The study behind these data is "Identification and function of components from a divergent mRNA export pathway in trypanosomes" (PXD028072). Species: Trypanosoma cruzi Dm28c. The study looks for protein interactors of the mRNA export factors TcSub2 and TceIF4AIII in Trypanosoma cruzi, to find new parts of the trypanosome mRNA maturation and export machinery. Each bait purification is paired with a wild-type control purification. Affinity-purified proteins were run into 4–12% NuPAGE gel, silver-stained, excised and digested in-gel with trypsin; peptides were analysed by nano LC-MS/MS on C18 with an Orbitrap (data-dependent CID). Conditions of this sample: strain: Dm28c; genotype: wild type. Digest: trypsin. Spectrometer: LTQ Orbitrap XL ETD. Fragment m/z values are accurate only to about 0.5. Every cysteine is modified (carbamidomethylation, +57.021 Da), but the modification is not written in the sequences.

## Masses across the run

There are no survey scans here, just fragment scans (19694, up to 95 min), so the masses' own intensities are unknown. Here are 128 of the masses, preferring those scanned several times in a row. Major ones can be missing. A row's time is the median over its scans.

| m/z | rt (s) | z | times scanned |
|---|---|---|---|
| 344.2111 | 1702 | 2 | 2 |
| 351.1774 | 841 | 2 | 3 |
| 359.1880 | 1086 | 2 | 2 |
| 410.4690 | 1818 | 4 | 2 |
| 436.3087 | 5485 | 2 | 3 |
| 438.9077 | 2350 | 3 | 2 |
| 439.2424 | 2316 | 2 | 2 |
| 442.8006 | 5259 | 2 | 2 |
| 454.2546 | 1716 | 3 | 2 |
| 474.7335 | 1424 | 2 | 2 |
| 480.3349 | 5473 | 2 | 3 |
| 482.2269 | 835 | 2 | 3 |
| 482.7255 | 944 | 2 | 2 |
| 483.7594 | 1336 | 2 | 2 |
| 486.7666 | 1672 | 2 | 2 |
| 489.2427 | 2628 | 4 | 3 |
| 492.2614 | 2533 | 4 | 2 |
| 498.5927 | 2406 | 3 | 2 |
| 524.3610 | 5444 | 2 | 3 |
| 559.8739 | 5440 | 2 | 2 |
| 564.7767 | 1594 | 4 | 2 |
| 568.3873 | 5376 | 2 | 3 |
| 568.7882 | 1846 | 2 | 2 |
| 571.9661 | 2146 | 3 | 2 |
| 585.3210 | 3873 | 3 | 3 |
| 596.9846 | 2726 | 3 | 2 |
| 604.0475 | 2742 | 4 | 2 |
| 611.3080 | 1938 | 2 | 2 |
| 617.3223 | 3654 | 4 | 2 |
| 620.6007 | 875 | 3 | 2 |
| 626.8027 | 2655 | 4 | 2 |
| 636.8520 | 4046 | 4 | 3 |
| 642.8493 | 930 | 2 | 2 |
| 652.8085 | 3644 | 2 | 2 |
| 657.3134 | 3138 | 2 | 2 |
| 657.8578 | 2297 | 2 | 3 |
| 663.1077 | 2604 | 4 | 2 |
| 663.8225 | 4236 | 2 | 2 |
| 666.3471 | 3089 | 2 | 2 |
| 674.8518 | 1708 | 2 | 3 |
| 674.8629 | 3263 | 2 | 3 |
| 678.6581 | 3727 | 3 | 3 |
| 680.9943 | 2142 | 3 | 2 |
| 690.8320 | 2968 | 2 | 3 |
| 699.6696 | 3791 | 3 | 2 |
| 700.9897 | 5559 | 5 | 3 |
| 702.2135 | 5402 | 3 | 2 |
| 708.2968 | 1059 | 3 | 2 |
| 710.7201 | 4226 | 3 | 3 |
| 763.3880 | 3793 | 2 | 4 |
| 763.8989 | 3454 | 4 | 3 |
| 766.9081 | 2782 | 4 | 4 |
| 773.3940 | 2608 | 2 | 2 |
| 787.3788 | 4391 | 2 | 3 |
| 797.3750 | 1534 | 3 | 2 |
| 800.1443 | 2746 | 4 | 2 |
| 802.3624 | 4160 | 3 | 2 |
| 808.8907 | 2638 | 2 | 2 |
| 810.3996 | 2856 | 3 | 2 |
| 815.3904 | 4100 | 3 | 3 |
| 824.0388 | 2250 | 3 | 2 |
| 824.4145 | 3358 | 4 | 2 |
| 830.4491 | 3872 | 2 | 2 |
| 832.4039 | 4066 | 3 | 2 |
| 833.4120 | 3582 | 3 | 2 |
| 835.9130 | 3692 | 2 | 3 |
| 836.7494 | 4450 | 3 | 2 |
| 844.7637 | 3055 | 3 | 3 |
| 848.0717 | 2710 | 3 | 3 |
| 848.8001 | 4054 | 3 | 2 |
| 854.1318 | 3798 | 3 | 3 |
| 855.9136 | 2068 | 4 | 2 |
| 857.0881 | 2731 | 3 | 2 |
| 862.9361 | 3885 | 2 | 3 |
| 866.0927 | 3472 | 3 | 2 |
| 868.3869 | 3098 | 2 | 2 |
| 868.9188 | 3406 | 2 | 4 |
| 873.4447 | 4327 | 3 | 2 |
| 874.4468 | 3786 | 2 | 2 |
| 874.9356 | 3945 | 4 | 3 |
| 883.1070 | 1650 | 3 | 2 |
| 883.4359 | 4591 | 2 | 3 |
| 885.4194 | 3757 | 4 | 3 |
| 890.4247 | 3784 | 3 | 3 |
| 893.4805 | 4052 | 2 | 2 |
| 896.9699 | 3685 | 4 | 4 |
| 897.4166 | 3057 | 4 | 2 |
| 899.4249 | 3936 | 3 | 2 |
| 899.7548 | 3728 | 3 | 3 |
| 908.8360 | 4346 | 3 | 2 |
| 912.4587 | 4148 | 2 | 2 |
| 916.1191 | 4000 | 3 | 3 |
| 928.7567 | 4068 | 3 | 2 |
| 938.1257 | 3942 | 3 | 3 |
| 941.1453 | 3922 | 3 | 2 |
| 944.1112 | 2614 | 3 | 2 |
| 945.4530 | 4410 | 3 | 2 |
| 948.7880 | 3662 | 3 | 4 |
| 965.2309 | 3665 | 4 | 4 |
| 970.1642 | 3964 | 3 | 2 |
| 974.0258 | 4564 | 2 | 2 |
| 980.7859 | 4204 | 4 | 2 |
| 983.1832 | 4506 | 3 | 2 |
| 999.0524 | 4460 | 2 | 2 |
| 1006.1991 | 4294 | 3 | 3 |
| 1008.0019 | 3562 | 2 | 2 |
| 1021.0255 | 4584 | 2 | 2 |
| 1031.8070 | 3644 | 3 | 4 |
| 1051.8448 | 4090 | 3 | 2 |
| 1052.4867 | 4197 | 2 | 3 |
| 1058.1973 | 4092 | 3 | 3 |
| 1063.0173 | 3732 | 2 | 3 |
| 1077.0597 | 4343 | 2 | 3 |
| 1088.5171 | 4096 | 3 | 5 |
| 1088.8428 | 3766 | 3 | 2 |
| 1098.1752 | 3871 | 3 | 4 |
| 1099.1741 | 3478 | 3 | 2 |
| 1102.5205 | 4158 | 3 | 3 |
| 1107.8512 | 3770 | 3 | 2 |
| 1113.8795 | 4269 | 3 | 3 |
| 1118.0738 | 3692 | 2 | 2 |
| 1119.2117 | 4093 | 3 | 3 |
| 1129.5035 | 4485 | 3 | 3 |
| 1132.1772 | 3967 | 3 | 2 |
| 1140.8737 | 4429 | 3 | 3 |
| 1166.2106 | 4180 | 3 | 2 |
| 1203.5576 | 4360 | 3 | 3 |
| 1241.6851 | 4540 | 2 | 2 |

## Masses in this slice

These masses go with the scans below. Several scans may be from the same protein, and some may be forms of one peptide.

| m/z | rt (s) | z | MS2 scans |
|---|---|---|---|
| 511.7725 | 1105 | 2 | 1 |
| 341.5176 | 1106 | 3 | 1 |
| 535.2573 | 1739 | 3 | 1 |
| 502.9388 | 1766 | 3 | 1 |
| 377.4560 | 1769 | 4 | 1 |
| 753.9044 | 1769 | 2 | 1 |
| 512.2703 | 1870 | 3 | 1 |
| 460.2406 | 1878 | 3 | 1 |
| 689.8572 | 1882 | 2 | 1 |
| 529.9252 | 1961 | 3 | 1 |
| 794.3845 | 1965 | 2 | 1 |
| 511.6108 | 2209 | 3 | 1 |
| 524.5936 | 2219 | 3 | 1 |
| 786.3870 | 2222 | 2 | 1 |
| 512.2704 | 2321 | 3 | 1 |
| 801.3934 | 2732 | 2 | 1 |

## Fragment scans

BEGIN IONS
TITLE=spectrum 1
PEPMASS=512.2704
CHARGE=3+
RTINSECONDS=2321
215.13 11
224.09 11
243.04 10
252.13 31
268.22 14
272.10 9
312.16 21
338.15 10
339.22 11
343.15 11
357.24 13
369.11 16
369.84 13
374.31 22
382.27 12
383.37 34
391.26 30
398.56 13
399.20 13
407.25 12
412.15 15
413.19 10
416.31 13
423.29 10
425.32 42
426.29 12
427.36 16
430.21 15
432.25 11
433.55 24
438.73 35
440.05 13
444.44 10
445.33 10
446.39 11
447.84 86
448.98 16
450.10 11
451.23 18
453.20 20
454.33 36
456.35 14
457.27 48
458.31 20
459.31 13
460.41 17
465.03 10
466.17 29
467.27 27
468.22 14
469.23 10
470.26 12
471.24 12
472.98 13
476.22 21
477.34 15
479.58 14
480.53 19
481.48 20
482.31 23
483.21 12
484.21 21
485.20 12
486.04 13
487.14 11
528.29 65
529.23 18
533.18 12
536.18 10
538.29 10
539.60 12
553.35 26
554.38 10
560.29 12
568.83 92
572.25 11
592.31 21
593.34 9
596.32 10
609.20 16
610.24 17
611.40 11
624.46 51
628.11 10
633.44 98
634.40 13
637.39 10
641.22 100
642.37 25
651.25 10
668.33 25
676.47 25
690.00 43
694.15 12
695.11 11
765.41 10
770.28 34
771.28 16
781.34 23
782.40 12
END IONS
Labelled peaks:
mz,ion
272.10,y2
343.15,y3
457.27,y4
528.29,y5
641.22,y6
770.28,y7
454.33,y8²⁺
568.83,y11²⁺
633.44,y12²⁺
690.00,y13²⁺
399.20,b3
470.26,b4
765.41,b7
383.37,b7²⁺
447.84,b8²⁺
252.13,b2-H2O
458.31,y4 M+1
529.23,y5 M+1
642.37,y6 M+1
771.28,y7 M+1
Proposed peptide: [+27.9949]-KLEAASHELANAPR
Confidence in the match: very likely
From: Flagellum attachment zone protein 2 (C4B63_41g229, A0A2V2V5M8)

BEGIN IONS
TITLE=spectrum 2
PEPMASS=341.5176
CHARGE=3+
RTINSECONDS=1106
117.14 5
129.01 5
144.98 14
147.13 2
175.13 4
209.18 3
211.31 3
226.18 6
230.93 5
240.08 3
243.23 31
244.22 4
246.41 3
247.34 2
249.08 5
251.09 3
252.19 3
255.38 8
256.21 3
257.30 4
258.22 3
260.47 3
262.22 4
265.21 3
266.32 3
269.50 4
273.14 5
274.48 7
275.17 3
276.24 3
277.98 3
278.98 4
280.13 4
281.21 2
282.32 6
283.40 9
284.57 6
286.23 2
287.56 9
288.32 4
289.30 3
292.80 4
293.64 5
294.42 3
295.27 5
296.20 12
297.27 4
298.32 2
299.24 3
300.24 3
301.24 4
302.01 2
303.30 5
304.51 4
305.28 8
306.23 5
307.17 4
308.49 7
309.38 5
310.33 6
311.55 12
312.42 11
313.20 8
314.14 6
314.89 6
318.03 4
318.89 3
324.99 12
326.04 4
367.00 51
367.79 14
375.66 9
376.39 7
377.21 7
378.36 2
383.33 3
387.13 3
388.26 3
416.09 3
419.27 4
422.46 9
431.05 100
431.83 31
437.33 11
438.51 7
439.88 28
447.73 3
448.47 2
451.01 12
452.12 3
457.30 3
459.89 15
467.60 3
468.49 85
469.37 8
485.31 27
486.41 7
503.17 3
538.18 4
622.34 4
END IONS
Labelled peaks:
mz,ion
147.13,y1
275.17,y2
485.31,y4
243.23,y4²⁺
622.34,y5
311.55,y5²⁺
375.66,y6²⁺
439.88,y7²⁺
468.49,y8²⁺
144.98,b2
273.14,b3
486.41,y4 M+1
Proposed peptide: SGQQHPLQK
Confidence in the match: near certain
From: Flagellum attachment zone protein 2 (C4B63_41g229, A0A2V2V5M8)

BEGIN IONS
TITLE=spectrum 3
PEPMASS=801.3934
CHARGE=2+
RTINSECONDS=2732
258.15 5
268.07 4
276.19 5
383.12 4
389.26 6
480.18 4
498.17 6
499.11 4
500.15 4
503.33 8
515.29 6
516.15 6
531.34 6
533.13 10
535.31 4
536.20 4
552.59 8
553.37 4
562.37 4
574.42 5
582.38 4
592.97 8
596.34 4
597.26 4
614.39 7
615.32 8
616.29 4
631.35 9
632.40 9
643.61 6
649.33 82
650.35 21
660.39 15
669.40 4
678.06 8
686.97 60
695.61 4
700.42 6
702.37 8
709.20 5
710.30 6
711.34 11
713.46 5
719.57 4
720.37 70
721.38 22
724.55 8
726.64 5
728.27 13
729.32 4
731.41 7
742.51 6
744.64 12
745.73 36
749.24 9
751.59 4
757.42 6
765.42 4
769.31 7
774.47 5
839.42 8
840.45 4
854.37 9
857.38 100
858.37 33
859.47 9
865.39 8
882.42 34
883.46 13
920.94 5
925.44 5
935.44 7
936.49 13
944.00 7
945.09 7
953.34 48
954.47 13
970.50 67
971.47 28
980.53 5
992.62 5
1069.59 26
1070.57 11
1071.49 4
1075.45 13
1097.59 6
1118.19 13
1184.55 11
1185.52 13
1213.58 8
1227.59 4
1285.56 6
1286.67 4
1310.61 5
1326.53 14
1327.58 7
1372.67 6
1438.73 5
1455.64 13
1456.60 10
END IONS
Labelled peaks:
mz,ion
276.19,y2
389.26,y3
649.33,y5
720.37,y6
857.38,y7
970.50,y8
1069.59,y9
1184.55,y10
1285.56,y11
1372.67,y12
686.97,y12²⁺
744.64,y13²⁺
533.13,b5
882.42,b8
953.34,b9
1213.58,b11
1326.53,b12
1455.64,b13
258.15,y2-H2O
631.35,y5-H2O
702.37,y6-H2O
839.42,y7-H2O
678.06,y12-H2O²⁺
515.29,b5-H2O
516.15,b5-NH3
615.32,b6-NH3
865.39,b8-NH3
935.44,b9-H2O
854.37,a8
925.44,a9
1185.52,a11
632.40,b6 or y5-NH3
728.27,b7-NH3 or b13²⁺
616.29,b6-NH3 M+1
650.35,y5 M+1
721.38,y6 M+1
858.37,y7 M+1
883.46,b8 M+1
954.47,b9 M+1
971.47,y8 M+1
1070.57,y9 M+1
1286.67,y11 M+1
1327.58,b12 M+1
1456.60,b13 M+1
Proposed peptide: NDSTDVLHAPYLEK
Confidence in the match: near certain
From: Flagellum attachment zone protein 2 (C4B63_41g229, A0A2V2V5M8)

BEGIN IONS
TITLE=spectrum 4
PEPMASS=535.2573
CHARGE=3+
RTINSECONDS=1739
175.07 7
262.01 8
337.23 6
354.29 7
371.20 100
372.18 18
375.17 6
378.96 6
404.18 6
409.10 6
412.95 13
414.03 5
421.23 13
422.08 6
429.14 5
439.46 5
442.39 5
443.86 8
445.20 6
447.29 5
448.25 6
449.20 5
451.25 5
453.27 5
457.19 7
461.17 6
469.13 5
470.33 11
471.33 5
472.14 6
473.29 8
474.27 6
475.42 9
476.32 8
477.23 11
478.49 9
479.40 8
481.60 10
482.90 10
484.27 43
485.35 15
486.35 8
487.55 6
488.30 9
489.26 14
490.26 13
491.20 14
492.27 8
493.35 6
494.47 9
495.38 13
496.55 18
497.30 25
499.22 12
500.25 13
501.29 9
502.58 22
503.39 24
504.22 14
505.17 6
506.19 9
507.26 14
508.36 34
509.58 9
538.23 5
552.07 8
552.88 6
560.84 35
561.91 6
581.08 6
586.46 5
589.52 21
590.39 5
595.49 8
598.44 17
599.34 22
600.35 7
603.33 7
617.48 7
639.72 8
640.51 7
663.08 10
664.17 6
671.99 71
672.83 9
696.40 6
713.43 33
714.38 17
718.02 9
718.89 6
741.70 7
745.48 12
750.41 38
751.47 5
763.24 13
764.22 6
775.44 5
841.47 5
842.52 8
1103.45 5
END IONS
Labelled peaks:
mz,ion
175.07,y1
371.20,y3
484.27,y4
599.34,y5
713.43,y6
841.47,y7
421.23,y7²⁺
598.44,y10²⁺
671.99,y11²⁺
745.48,y12²⁺
262.01,b2
409.10,b3
538.23,b4
763.24,b6
503.39,b8²⁺
560.84,b9²⁺
372.18,y3 M+1
600.35,y5 M+1
714.38,y6 M+1
764.22,b6 M+1
Proposed peptide: NM[+15.9949]M[+15.9949]EPQKNDIPVR
Confidence in the match: near certain
From: Flagellum attachment zone protein 2 (C4B63_41g229, A0A2V2V5M8)

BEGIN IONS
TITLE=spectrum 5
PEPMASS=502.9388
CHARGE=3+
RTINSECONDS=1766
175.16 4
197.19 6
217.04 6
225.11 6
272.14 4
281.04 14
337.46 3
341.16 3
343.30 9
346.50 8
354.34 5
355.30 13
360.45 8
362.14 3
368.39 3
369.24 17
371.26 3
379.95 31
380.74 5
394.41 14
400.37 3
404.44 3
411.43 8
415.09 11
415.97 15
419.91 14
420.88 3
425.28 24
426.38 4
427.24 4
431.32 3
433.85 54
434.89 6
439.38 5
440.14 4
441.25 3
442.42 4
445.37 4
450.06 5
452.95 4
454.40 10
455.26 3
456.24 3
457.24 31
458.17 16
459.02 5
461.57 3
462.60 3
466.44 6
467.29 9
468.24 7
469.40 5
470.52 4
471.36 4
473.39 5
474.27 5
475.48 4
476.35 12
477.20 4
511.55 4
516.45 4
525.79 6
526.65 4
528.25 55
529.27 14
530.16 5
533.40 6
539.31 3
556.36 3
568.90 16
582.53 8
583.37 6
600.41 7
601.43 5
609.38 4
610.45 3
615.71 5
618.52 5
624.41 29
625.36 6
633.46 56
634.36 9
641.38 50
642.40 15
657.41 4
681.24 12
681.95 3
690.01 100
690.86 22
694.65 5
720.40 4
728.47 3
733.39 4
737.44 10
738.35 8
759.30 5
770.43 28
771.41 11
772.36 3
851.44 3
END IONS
Relative to scan 1, the neutral mass is about 27.99 Da lighter. Recurring here: that scan's y4, y5, y6, y7, y8²⁺, y11²⁺, y12²⁺ and y13²⁺. Shifted by that mass, divided by the ion's charge: scan 1's b3 to 371.26, b7 to 737.44, b7²⁺ to 369.24, b8²⁺ to 433.85.
Labelled peaks:
mz,ion
175.16,y1
272.14,y2
343.30,y3
457.24,y4
528.25,y5
641.38,y6
770.43,y7
454.40,y8²⁺
568.90,y11²⁺
379.95,y11³⁺
633.46,y12²⁺
690.01,y13²⁺
371.26,b3
600.41,b6
737.44,b7
369.24,b7²⁺
433.85,b8²⁺
624.41,y6-NH3 or y12-H2O²⁺
529.27,y5 M+1
642.40,y6 M+1
771.41,y7 M+1
Proposed peptide: KLEAASHELANAPR
Confidence in the match: near certain
From: Flagellum attachment zone protein 2 (C4B63_41g229, A0A2V2V5M8)

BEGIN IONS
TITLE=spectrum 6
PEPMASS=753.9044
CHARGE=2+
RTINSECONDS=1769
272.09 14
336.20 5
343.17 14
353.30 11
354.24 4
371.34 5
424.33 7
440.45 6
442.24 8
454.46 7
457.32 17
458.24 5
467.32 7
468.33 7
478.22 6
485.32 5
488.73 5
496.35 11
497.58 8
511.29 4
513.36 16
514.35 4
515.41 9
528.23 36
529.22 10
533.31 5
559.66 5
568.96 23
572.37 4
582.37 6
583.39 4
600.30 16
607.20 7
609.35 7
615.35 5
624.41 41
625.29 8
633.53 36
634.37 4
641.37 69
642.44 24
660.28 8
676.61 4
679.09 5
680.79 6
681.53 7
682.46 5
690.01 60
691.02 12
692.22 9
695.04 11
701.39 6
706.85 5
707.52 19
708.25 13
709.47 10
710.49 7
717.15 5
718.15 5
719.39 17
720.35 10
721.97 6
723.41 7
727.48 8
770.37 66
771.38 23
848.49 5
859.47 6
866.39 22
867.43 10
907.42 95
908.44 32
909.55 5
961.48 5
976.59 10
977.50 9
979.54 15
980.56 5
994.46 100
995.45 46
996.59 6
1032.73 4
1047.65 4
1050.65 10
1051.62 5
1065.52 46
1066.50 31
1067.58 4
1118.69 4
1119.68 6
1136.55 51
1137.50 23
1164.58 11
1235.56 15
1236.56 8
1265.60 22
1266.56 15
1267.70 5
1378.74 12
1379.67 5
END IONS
The same neutral mass as scan 5, in a different charge state and at about the same time. The peaks in common include scan 5's y2, y4, y5, y6, y7, y11²⁺, y12²⁺ and y13²⁺.
Labelled peaks:
mz,ion
272.09,y2
457.32,y4
528.23,y5
641.37,y6
770.37,y7
907.42,y8
994.46,y9
1065.52,y10
533.31,y10²⁺
1136.55,y11
568.96,y11²⁺
1265.60,y12
633.53,y12²⁺
1378.74,y13
690.01,y13²⁺
371.34,b3
442.24,b4
513.36,b5
600.30,b6
866.39,b8
979.54,b9
1050.65,b10
1164.58,b11
1235.56,b12
511.29,y5-NH3
353.30,b3-H2O
424.33,b4-H2O
496.35,b5-NH3
582.37,b6-H2O
719.39,b7-H2O
961.48,b9-H2O
485.32,a5
572.37,a6
343.17,y3 or a3
624.41,y12-H2O²⁺ or y6-NH3
458.24,y4 M+1
514.35,b5 M+1
529.22,y5 M+1
642.44,y6 M+1
771.38,y7 M+1
867.43,b8 M+1
908.44,y8 M+1
980.56,b9 M+1
995.45,y9 M+1
1051.62,b10 M+1
1066.50,y10 M+1
1137.50,y11 M+1
1236.56,b12 M+1
1266.56,y12 M+1
1379.67,y13 M+1
Proposed peptide: KLEAASHELANAPR
Confidence in the match: near certain
From: Flagellum attachment zone protein 2 (C4B63_41g229, A0A2V2V5M8)

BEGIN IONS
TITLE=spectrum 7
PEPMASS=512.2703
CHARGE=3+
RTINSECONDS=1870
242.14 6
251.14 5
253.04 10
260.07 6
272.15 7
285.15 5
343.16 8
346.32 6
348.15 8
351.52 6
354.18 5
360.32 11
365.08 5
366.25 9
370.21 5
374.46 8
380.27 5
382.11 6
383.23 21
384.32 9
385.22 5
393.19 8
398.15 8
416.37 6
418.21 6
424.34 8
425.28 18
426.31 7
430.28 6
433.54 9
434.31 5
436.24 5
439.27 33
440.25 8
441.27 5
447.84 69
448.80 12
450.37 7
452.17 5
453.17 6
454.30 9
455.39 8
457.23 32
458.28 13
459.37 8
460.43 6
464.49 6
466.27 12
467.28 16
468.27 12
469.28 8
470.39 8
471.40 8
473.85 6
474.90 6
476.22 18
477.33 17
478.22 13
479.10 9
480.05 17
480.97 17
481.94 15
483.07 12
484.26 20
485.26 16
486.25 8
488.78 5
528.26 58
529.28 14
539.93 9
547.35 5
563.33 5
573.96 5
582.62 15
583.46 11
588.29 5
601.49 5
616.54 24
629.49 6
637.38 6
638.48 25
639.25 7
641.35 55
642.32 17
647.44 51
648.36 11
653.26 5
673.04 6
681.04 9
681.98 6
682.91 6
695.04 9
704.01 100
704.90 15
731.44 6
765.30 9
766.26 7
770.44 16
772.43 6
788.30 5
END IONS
The same precursor as scan 1, but 8 min earlier. A modification may sit on another residue here, which would move the fragments between the two sites. The peaks in common include that scan's b7, b8²⁺, y2, y3, y4, y5, y6 and y7.
Labelled peaks:
mz,ion
272.15,y2
343.16,y3
457.23,y4
528.26,y5
641.35,y6
770.44,y7
647.44,y12²⁺
704.01,y13²⁺
242.14,b2
765.30,b7
447.84,b8²⁺
539.93,b10²⁺
681.04,b13²⁺
454.30,y8²⁺ or b13³⁺
458.28,y4 M+1
529.28,y5 M+1
642.32,y6 M+1
Proposed peptide: KLEAAS[+27.9949]HELANAPR
Confidence in the match: likely
From: Flagellum attachment zone protein 2 (C4B63_41g229, A0A2V2V5M8), if the peptide is right

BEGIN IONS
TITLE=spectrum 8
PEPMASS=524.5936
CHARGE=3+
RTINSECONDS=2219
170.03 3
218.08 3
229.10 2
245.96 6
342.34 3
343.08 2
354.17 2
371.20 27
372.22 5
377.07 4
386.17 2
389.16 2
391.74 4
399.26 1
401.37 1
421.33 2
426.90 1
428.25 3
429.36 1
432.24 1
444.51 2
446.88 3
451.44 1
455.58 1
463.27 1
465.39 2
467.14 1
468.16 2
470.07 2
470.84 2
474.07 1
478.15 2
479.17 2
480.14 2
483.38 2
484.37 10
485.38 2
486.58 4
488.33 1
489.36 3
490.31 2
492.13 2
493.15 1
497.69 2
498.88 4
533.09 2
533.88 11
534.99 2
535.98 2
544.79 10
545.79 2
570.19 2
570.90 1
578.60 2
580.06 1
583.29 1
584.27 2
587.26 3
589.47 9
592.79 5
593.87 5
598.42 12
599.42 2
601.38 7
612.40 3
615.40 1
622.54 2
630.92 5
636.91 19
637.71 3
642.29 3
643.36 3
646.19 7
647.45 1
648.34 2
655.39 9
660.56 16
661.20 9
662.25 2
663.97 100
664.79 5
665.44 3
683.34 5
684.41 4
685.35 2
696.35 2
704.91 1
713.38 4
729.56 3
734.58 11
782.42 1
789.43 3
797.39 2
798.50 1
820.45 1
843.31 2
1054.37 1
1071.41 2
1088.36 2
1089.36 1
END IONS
Compared with scan 4, the neutral mass is about 31.99 Da lighter. Recurring here: scan 4's y3, y4, y6 and y10²⁺. Moved by the same mass, divided by the ion's charge: that scan's b3 to 377.07, b9²⁺ to 544.79, y12²⁺ to 729.56.
Labelled peaks:
mz,ion
371.20,y3
484.37,y4
713.38,y6
533.88,y9²⁺
598.42,y10²⁺
663.97,y11²⁺
729.56,y12²⁺
245.96,b2
377.07,b3
544.79,b9²⁺
601.38,b10²⁺
354.17,y3-NH3
589.47,y10-H2O²⁺
218.08,a2
372.22,y3 M+1
Proposed peptide: NMMEPQKNDIPVR
Confidence in the match: near certain
From: Flagellum attachment zone protein 2 (C4B63_41g229, A0A2V2V5M8)

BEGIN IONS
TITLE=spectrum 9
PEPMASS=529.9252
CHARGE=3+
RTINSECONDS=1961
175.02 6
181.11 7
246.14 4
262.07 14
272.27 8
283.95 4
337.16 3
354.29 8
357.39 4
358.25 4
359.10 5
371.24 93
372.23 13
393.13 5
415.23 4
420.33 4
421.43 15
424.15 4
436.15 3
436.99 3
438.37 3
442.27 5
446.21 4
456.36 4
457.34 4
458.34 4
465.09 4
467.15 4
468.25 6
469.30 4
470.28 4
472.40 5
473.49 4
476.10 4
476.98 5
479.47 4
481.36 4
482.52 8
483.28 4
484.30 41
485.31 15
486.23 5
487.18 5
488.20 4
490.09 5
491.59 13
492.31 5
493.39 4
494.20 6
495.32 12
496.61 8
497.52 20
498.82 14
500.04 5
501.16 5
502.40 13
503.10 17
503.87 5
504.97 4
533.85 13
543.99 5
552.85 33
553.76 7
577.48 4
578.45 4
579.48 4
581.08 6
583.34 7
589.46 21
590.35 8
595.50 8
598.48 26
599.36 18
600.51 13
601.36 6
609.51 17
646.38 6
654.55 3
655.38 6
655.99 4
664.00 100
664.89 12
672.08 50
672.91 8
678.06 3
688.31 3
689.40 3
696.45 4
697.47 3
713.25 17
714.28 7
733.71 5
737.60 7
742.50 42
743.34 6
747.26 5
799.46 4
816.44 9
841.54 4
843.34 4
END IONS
Against scan 4, this peptide measures about 16.00 Da lighter. Shared peaks include scan 4's y1, y3, y4, y5, y6, y7, y7²⁺ and y10²⁺. Shifted by that mass, divided by the ion's charge: scan 4's b3 to 393.13, b6 to 747.26, b8²⁺ to 495.32, b9²⁺ to 552.85, y11²⁺ to 664.00.
Labelled peaks:
mz,ion
175.02,y1
371.24,y3
484.30,y4
599.36,y5
713.25,y6
841.54,y7
421.43,y7²⁺
533.85,y9²⁺
598.48,y10²⁺
664.00,y11²⁺
262.07,b2
393.13,b3
747.26,b6
495.32,b8²⁺
552.85,b9²⁺
609.51,b10²⁺
589.46,y10-H2O²⁺
372.23,y3 M+1
714.28,y6 M+1
Proposed peptide: NM[+15.9949]MEPQKNDIPVR
Confidence in the match: toss-up
Runners-up: NMM[+15.9949]EPQKNDIPVR (toss-up)
The fragments leave the site open.
From: Flagellum attachment zone protein 2 (C4B63_41g229, A0A2V2V5M8)

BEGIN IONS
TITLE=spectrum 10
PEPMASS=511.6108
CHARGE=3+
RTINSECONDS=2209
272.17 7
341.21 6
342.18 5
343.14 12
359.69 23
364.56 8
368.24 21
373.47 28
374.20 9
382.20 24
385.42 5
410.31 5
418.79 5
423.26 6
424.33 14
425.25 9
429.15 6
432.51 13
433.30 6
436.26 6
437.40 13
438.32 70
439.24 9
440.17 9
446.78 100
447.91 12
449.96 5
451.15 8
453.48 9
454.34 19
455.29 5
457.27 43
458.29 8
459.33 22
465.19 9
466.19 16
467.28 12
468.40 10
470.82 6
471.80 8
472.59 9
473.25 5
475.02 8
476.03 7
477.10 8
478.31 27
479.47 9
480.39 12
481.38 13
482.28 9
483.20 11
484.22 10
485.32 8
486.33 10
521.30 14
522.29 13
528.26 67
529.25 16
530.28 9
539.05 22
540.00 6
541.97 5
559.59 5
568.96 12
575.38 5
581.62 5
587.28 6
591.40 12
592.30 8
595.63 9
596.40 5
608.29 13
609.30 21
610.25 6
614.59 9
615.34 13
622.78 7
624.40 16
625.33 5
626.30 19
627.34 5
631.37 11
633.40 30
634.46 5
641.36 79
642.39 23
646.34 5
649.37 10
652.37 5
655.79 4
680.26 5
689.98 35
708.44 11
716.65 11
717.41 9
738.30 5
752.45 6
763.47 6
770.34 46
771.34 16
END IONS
Against scan 5, this peptide measures about 26.02 Da heavier. Shared peaks include that scan's y4, y5, y6, y7, y8²⁺, y11²⁺, y12²⁺ and y13²⁺. Moved by the same mass, divided by the ion's charge: scan 5's b6 to 626.30, b7 to 763.47, b7²⁺ to 382.20, b8²⁺ to 446.78.
Labelled peaks:
mz,ion
272.17,y2
343.14,y3
457.27,y4
528.26,y5
641.36,y6
770.34,y7
454.34,y8²⁺
568.96,y11²⁺
633.40,y12²⁺
689.98,y13²⁺
626.30,b6
763.47,b7
382.20,b7²⁺
446.78,b8²⁺
631.37,b12²⁺
521.30,b5-H2O
608.29,b6-H2O
609.30,b6-NH3
458.29,y4 M+1
529.25,y5 M+1
610.25,b6-NH3 M+1
627.34,b6 M+1
642.39,y6 M+1
771.34,y7 M+1
Proposed peptide: [+26.0157]-KLEAASHELANAPR
Confidence in the match: very likely
From: Flagellum attachment zone protein 2 (C4B63_41g229, A0A2V2V5M8)

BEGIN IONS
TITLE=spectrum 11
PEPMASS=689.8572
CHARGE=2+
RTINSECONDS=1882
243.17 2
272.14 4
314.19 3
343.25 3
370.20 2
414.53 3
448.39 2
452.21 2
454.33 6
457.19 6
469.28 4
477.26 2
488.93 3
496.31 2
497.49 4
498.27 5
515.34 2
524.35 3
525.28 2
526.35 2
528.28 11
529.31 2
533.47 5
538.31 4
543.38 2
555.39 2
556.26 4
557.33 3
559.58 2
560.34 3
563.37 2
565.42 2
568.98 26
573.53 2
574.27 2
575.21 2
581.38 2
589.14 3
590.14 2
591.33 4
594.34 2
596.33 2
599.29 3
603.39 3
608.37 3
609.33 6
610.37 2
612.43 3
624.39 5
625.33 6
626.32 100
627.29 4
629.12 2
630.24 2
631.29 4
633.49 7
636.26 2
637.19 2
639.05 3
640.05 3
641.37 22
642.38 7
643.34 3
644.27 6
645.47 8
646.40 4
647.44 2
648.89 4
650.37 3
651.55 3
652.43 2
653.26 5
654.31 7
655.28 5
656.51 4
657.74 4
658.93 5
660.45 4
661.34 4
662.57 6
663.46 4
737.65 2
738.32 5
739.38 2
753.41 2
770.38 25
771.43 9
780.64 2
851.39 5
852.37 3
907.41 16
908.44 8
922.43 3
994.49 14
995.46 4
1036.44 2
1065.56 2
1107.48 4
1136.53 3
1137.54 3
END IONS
Relative to scan 6, the neutral mass is about 128.09 Da lighter. Recurring here: scan 6's y5, y6, y7, y8, y9, y10, y11 and y11²⁺. Moved by the same mass: scan 6's b3 to 243.17 (b2 here), b4 to 314.19 (b3 here), b8 to 738.32 (b7 here), b9 to 851.39 (b8 here), b10 to 922.43 (b9 here).
Labelled peaks:
mz,ion
272.14,y2
343.25,y3
457.19,y4
528.28,y5
641.37,y6
770.38,y7
907.41,y8
994.49,y9
1065.56,y10
1136.53,y11
568.98,y11²⁺
243.17,b2
314.19,b3
609.33,b6
738.32,b7
851.39,b8
922.43,b9
1036.44,b10
1107.48,b11
591.33,b6-H2O
529.31,y5 M+1
610.37,b6 M+1
642.38,y6 M+1
739.38,b7 M+1
771.43,y7 M+1
852.37,b8 M+1
908.44,y8 M+1
995.46,y9 M+1
Proposed peptide: LEAASHELANAPR
Confidence in the match: near certain
From: Flagellum attachment zone protein 2 (C4B63_41g229, A0A2V2V5M8)

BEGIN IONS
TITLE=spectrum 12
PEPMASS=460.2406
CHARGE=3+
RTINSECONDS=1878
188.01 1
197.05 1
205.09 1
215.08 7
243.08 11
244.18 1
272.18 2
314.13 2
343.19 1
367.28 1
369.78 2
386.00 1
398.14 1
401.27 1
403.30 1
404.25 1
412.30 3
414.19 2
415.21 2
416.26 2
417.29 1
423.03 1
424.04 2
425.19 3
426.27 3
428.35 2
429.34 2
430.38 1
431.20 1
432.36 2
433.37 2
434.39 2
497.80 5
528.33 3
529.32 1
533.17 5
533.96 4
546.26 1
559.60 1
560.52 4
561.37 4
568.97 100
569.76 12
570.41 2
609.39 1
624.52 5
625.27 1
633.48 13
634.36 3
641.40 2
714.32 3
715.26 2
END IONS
The same neutral mass as scan 11, at another charge and at about the same time. Recurring here: that scan's b2, y5 and y11²⁺.
Labelled peaks:
mz,ion
528.33,y5
497.80,y9²⁺
568.97,y11²⁺
633.48,y12²⁺
243.08,b2
426.27,b8²⁺
215.08,a2
529.32,y5 M+1
Proposed peptide: LEAASHELANAPR
Confidence in the match: near certain
From: Flagellum attachment zone protein 2 (C4B63_41g229, A0A2V2V5M8)

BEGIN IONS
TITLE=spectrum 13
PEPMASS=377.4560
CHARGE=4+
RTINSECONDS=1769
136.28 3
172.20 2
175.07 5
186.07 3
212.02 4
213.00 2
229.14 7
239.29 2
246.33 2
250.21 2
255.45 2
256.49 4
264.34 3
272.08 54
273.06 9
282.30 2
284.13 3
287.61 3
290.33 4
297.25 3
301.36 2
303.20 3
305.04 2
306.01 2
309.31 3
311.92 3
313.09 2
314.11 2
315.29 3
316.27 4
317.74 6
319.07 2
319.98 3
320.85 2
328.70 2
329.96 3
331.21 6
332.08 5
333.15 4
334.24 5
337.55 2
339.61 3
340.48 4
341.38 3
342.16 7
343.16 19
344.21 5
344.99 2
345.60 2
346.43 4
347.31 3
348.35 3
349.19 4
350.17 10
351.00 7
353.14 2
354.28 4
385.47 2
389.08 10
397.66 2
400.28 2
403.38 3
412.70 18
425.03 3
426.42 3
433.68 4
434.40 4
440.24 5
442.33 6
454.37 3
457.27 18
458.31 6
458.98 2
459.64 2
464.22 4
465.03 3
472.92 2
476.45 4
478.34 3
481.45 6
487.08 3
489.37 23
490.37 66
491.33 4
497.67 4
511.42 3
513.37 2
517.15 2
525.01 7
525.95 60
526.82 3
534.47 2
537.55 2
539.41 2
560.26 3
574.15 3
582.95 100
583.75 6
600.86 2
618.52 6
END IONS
Same neutral mass as scan 5, at another charge and at about the same time. The peaks in common include that scan's y1, y2, y3 and y4.
Labelled peaks:
mz,ion
175.07,y1
272.08,y2
343.16,y3
457.27,y4
490.37,b9²⁺
525.95,b10²⁺
582.95,b11²⁺
389.08,b11³⁺
412.70,b12³⁺
458.31,y4 M+1
Proposed peptide: KLEAASHELANAPR
Confidence in the match: near certain
From: Flagellum attachment zone protein 2 (C4B63_41g229, A0A2V2V5M8)

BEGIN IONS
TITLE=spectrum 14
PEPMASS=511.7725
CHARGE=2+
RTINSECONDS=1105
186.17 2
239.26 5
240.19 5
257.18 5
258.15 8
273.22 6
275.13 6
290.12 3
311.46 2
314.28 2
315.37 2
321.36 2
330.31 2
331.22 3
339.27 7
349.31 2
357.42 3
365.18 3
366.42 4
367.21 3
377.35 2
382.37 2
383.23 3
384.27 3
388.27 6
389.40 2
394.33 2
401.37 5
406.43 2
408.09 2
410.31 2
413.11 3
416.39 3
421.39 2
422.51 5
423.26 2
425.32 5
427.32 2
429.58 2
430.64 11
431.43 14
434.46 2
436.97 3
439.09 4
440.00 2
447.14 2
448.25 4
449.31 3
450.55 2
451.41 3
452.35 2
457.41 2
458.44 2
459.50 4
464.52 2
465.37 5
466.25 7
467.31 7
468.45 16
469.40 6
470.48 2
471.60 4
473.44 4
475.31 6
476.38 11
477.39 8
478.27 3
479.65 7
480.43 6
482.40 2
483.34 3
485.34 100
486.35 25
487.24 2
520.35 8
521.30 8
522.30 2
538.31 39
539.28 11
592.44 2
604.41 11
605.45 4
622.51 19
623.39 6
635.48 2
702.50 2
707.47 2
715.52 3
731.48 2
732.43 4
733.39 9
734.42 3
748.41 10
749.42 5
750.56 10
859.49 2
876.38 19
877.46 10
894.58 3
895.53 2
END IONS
Same neutral mass as scan 2, in a different charge state and at about the same time. Recurring here: scan 2's b3, y2, y4, y5 and y8²⁺.
Labelled peaks:
mz,ion
275.13,y2
388.27,y3
485.34,y4
622.51,y5
750.56,y6
468.45,y8²⁺
273.22,b3
538.31,b5
748.41,b7
876.38,b8
257.18,y2-H2O
258.15,y2-NH3
604.41,y5-H2O
733.39,y6-NH3
383.23,b4-H2O
520.35,b5-H2O
731.48,b7-NH3
389.40,y3 M+1
486.35,y4 M+1
539.28,b5 M+1
623.39,y5 M+1
734.42,y6-NH3 M+1
749.42,b7 M+1
877.46,b8 M+1
Proposed peptide: SGQQHPLQK
Confidence in the match: near certain
From: Flagellum attachment zone protein 2 (C4B63_41g229, A0A2V2V5M8)

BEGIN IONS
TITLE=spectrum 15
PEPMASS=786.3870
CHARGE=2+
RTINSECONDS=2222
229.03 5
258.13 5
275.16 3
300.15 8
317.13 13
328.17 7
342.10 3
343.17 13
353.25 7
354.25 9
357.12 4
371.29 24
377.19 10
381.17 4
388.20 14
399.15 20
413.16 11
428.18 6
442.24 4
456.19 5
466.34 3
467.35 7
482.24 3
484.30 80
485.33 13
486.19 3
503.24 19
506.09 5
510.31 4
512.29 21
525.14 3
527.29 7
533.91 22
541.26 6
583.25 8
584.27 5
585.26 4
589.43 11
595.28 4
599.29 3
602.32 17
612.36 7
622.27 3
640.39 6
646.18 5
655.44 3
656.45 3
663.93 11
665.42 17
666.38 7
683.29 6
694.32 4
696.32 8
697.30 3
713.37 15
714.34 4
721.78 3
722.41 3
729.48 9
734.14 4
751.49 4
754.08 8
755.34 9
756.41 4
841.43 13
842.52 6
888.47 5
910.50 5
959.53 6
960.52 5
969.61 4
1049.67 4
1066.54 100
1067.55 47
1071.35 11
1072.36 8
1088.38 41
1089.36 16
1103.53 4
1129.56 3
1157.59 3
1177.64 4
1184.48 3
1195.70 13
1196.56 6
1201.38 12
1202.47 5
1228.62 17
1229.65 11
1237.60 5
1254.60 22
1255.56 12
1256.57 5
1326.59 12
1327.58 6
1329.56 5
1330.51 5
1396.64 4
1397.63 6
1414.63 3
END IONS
The same neutral mass as scan 8, at another charge and at about the same time. Shared peaks include that scan's b3, y3, y4, y6, y9²⁺, y11²⁺ and y12²⁺.
Labelled peaks:
mz,ion
371.29,y3
484.30,y4
599.29,y5
713.37,y6
357.12,y6²⁺
841.43,y7
969.61,y8
1066.54,y9
533.91,y9²⁺
1195.70,y10
1326.59,y11
663.93,y11²⁺
729.48,y12²⁺
377.19,b3
506.09,b4
1088.38,b9
1201.38,b10
1397.63,b12
353.25,y3-H2O
354.25,y3-NH3
466.34,y4-H2O
696.32,y6-NH3
1177.64,y10-H2O
589.43,y10-H2O²⁺
229.03,b2-NH3
1071.35,b9-NH3
1184.48,b10-NH3
697.30,y6-NH3 M+1
842.52,y7 M+1
1067.55,y9 M+1
1072.36,b9-NH3 M+1
1089.36,b9 M+1
1196.56,y10 M+1
1202.47,b10 M+1
1327.58,y11 M+1
Proposed peptide: NMMEPQKNDIPVR
Confidence in the match: near certain
From: Flagellum attachment zone protein 2 (C4B63_41g229, A0A2V2V5M8)

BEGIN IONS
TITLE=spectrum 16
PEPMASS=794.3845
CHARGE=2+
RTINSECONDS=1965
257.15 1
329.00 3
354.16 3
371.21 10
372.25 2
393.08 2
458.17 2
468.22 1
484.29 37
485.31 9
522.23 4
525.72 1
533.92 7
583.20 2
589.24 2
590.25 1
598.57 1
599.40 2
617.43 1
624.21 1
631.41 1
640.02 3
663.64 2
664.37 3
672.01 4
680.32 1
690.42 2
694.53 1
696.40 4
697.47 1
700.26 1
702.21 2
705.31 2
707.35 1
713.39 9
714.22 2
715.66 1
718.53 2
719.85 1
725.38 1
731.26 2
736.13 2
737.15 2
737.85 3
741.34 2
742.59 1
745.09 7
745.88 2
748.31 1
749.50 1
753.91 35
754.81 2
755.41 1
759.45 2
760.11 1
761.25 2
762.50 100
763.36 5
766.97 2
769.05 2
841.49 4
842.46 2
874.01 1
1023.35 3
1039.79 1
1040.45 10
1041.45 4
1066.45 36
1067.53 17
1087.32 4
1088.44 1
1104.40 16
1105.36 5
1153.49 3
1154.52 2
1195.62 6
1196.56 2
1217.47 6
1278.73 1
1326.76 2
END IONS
Against scan 4, this peptide measures about 16.00 Da lighter. Recurring here: that scan's y3, y4, y6 and y7. Shifted by that mass: scan 4's b4 to 522.23.
Labelled peaks:
mz,ion
371.21,y3
484.29,y4
713.39,y6
841.49,y7
1066.45,y9
533.92,y9²⁺
1195.62,y10
522.23,b4
1104.40,b9
1217.47,b10
354.16,y3-NH3
696.40,y6-NH3
1087.32,b9-NH3
372.25,y3 M+1
485.31,y4 M+1
697.47,y6-NH3 M+1
714.22,y6 M+1
842.46,y7 M+1
1067.53,y9 M+1
1088.44,b9-NH3 M+1
1105.36,b9 M+1
1196.56,y10 M+1
Proposed peptide: NM[+15.9949]MEPQKNDIPVR
Confidence in the match: likely
Runners-up: NMM[+15.9949]EPQKNDIPVR (long shot)
The fragments leave the site open.
From: Flagellum attachment zone protein 2 (C4B63_41g229, A0A2V2V5M8)

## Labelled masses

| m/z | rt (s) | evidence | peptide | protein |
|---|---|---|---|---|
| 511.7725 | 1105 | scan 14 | SGQQHPLQK | Flagellum attachment zone protein 2 (A0A2V2V5M8) |
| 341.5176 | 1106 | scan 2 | SGQQHPLQK | Flagellum attachment zone protein 2 (A0A2V2V5M8) |
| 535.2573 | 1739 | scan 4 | NM[+15.9949]M[+15.9949]EPQKNDIPVR | Flagellum attachment zone protein 2 (A0A2V2V5M8) |
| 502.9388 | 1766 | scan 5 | KLEAASHELANAPR | Flagellum attachment zone protein 2 (A0A2V2V5M8) |
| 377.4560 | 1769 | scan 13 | KLEAASHELANAPR | Flagellum attachment zone protein 2 (A0A2V2V5M8) |
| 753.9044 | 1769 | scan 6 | KLEAASHELANAPR | Flagellum attachment zone protein 2 (A0A2V2V5M8) |
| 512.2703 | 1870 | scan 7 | KLEAAS[+27.9949]HELANAPR (uncertain) | Flagellum attachment zone protein 2 (A0A2V2V5M8), if the peptide is right |
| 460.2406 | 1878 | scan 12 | LEAASHELANAPR | Flagellum attachment zone protein 2 (A0A2V2V5M8) |
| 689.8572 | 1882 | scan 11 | LEAASHELANAPR | Flagellum attachment zone protein 2 (A0A2V2V5M8) |
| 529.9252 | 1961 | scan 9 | NM[+15.9949]MEPQKNDIPVR (site uncertain) | Flagellum attachment zone protein 2 (A0A2V2V5M8) |
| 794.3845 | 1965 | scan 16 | NM[+15.9949]MEPQKNDIPVR (site uncertain) | Flagellum attachment zone protein 2 (A0A2V2V5M8) |
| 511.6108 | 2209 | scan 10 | [+26.0157]-KLEAASHELANAPR | Flagellum attachment zone protein 2 (A0A2V2V5M8) |
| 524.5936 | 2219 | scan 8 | NMMEPQKNDIPVR | Flagellum attachment zone protein 2 (A0A2V2V5M8) |
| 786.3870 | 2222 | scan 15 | NMMEPQKNDIPVR | Flagellum attachment zone protein 2 (A0A2V2V5M8) |
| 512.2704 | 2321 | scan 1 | [+27.9949]-KLEAASHELANAPR | Flagellum attachment zone protein 2 (A0A2V2V5M8) |
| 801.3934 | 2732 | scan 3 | NDSTDVLHAPYLEK | Flagellum attachment zone protein 2 (A0A2V2V5M8) |

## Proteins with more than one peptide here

- Scans 1, 2, 3, 4, 5, 6, 8, 9, 10, 11, 12, 13, 14, 15 and 16: 5 peptides of Flagellum attachment zone protein 2 (C4B63_41g229, A0A2V2V5M8). These scans cover residues 631-644, 651-663 and 671-693 of its 1420 residues. Scan 7 may belong here too.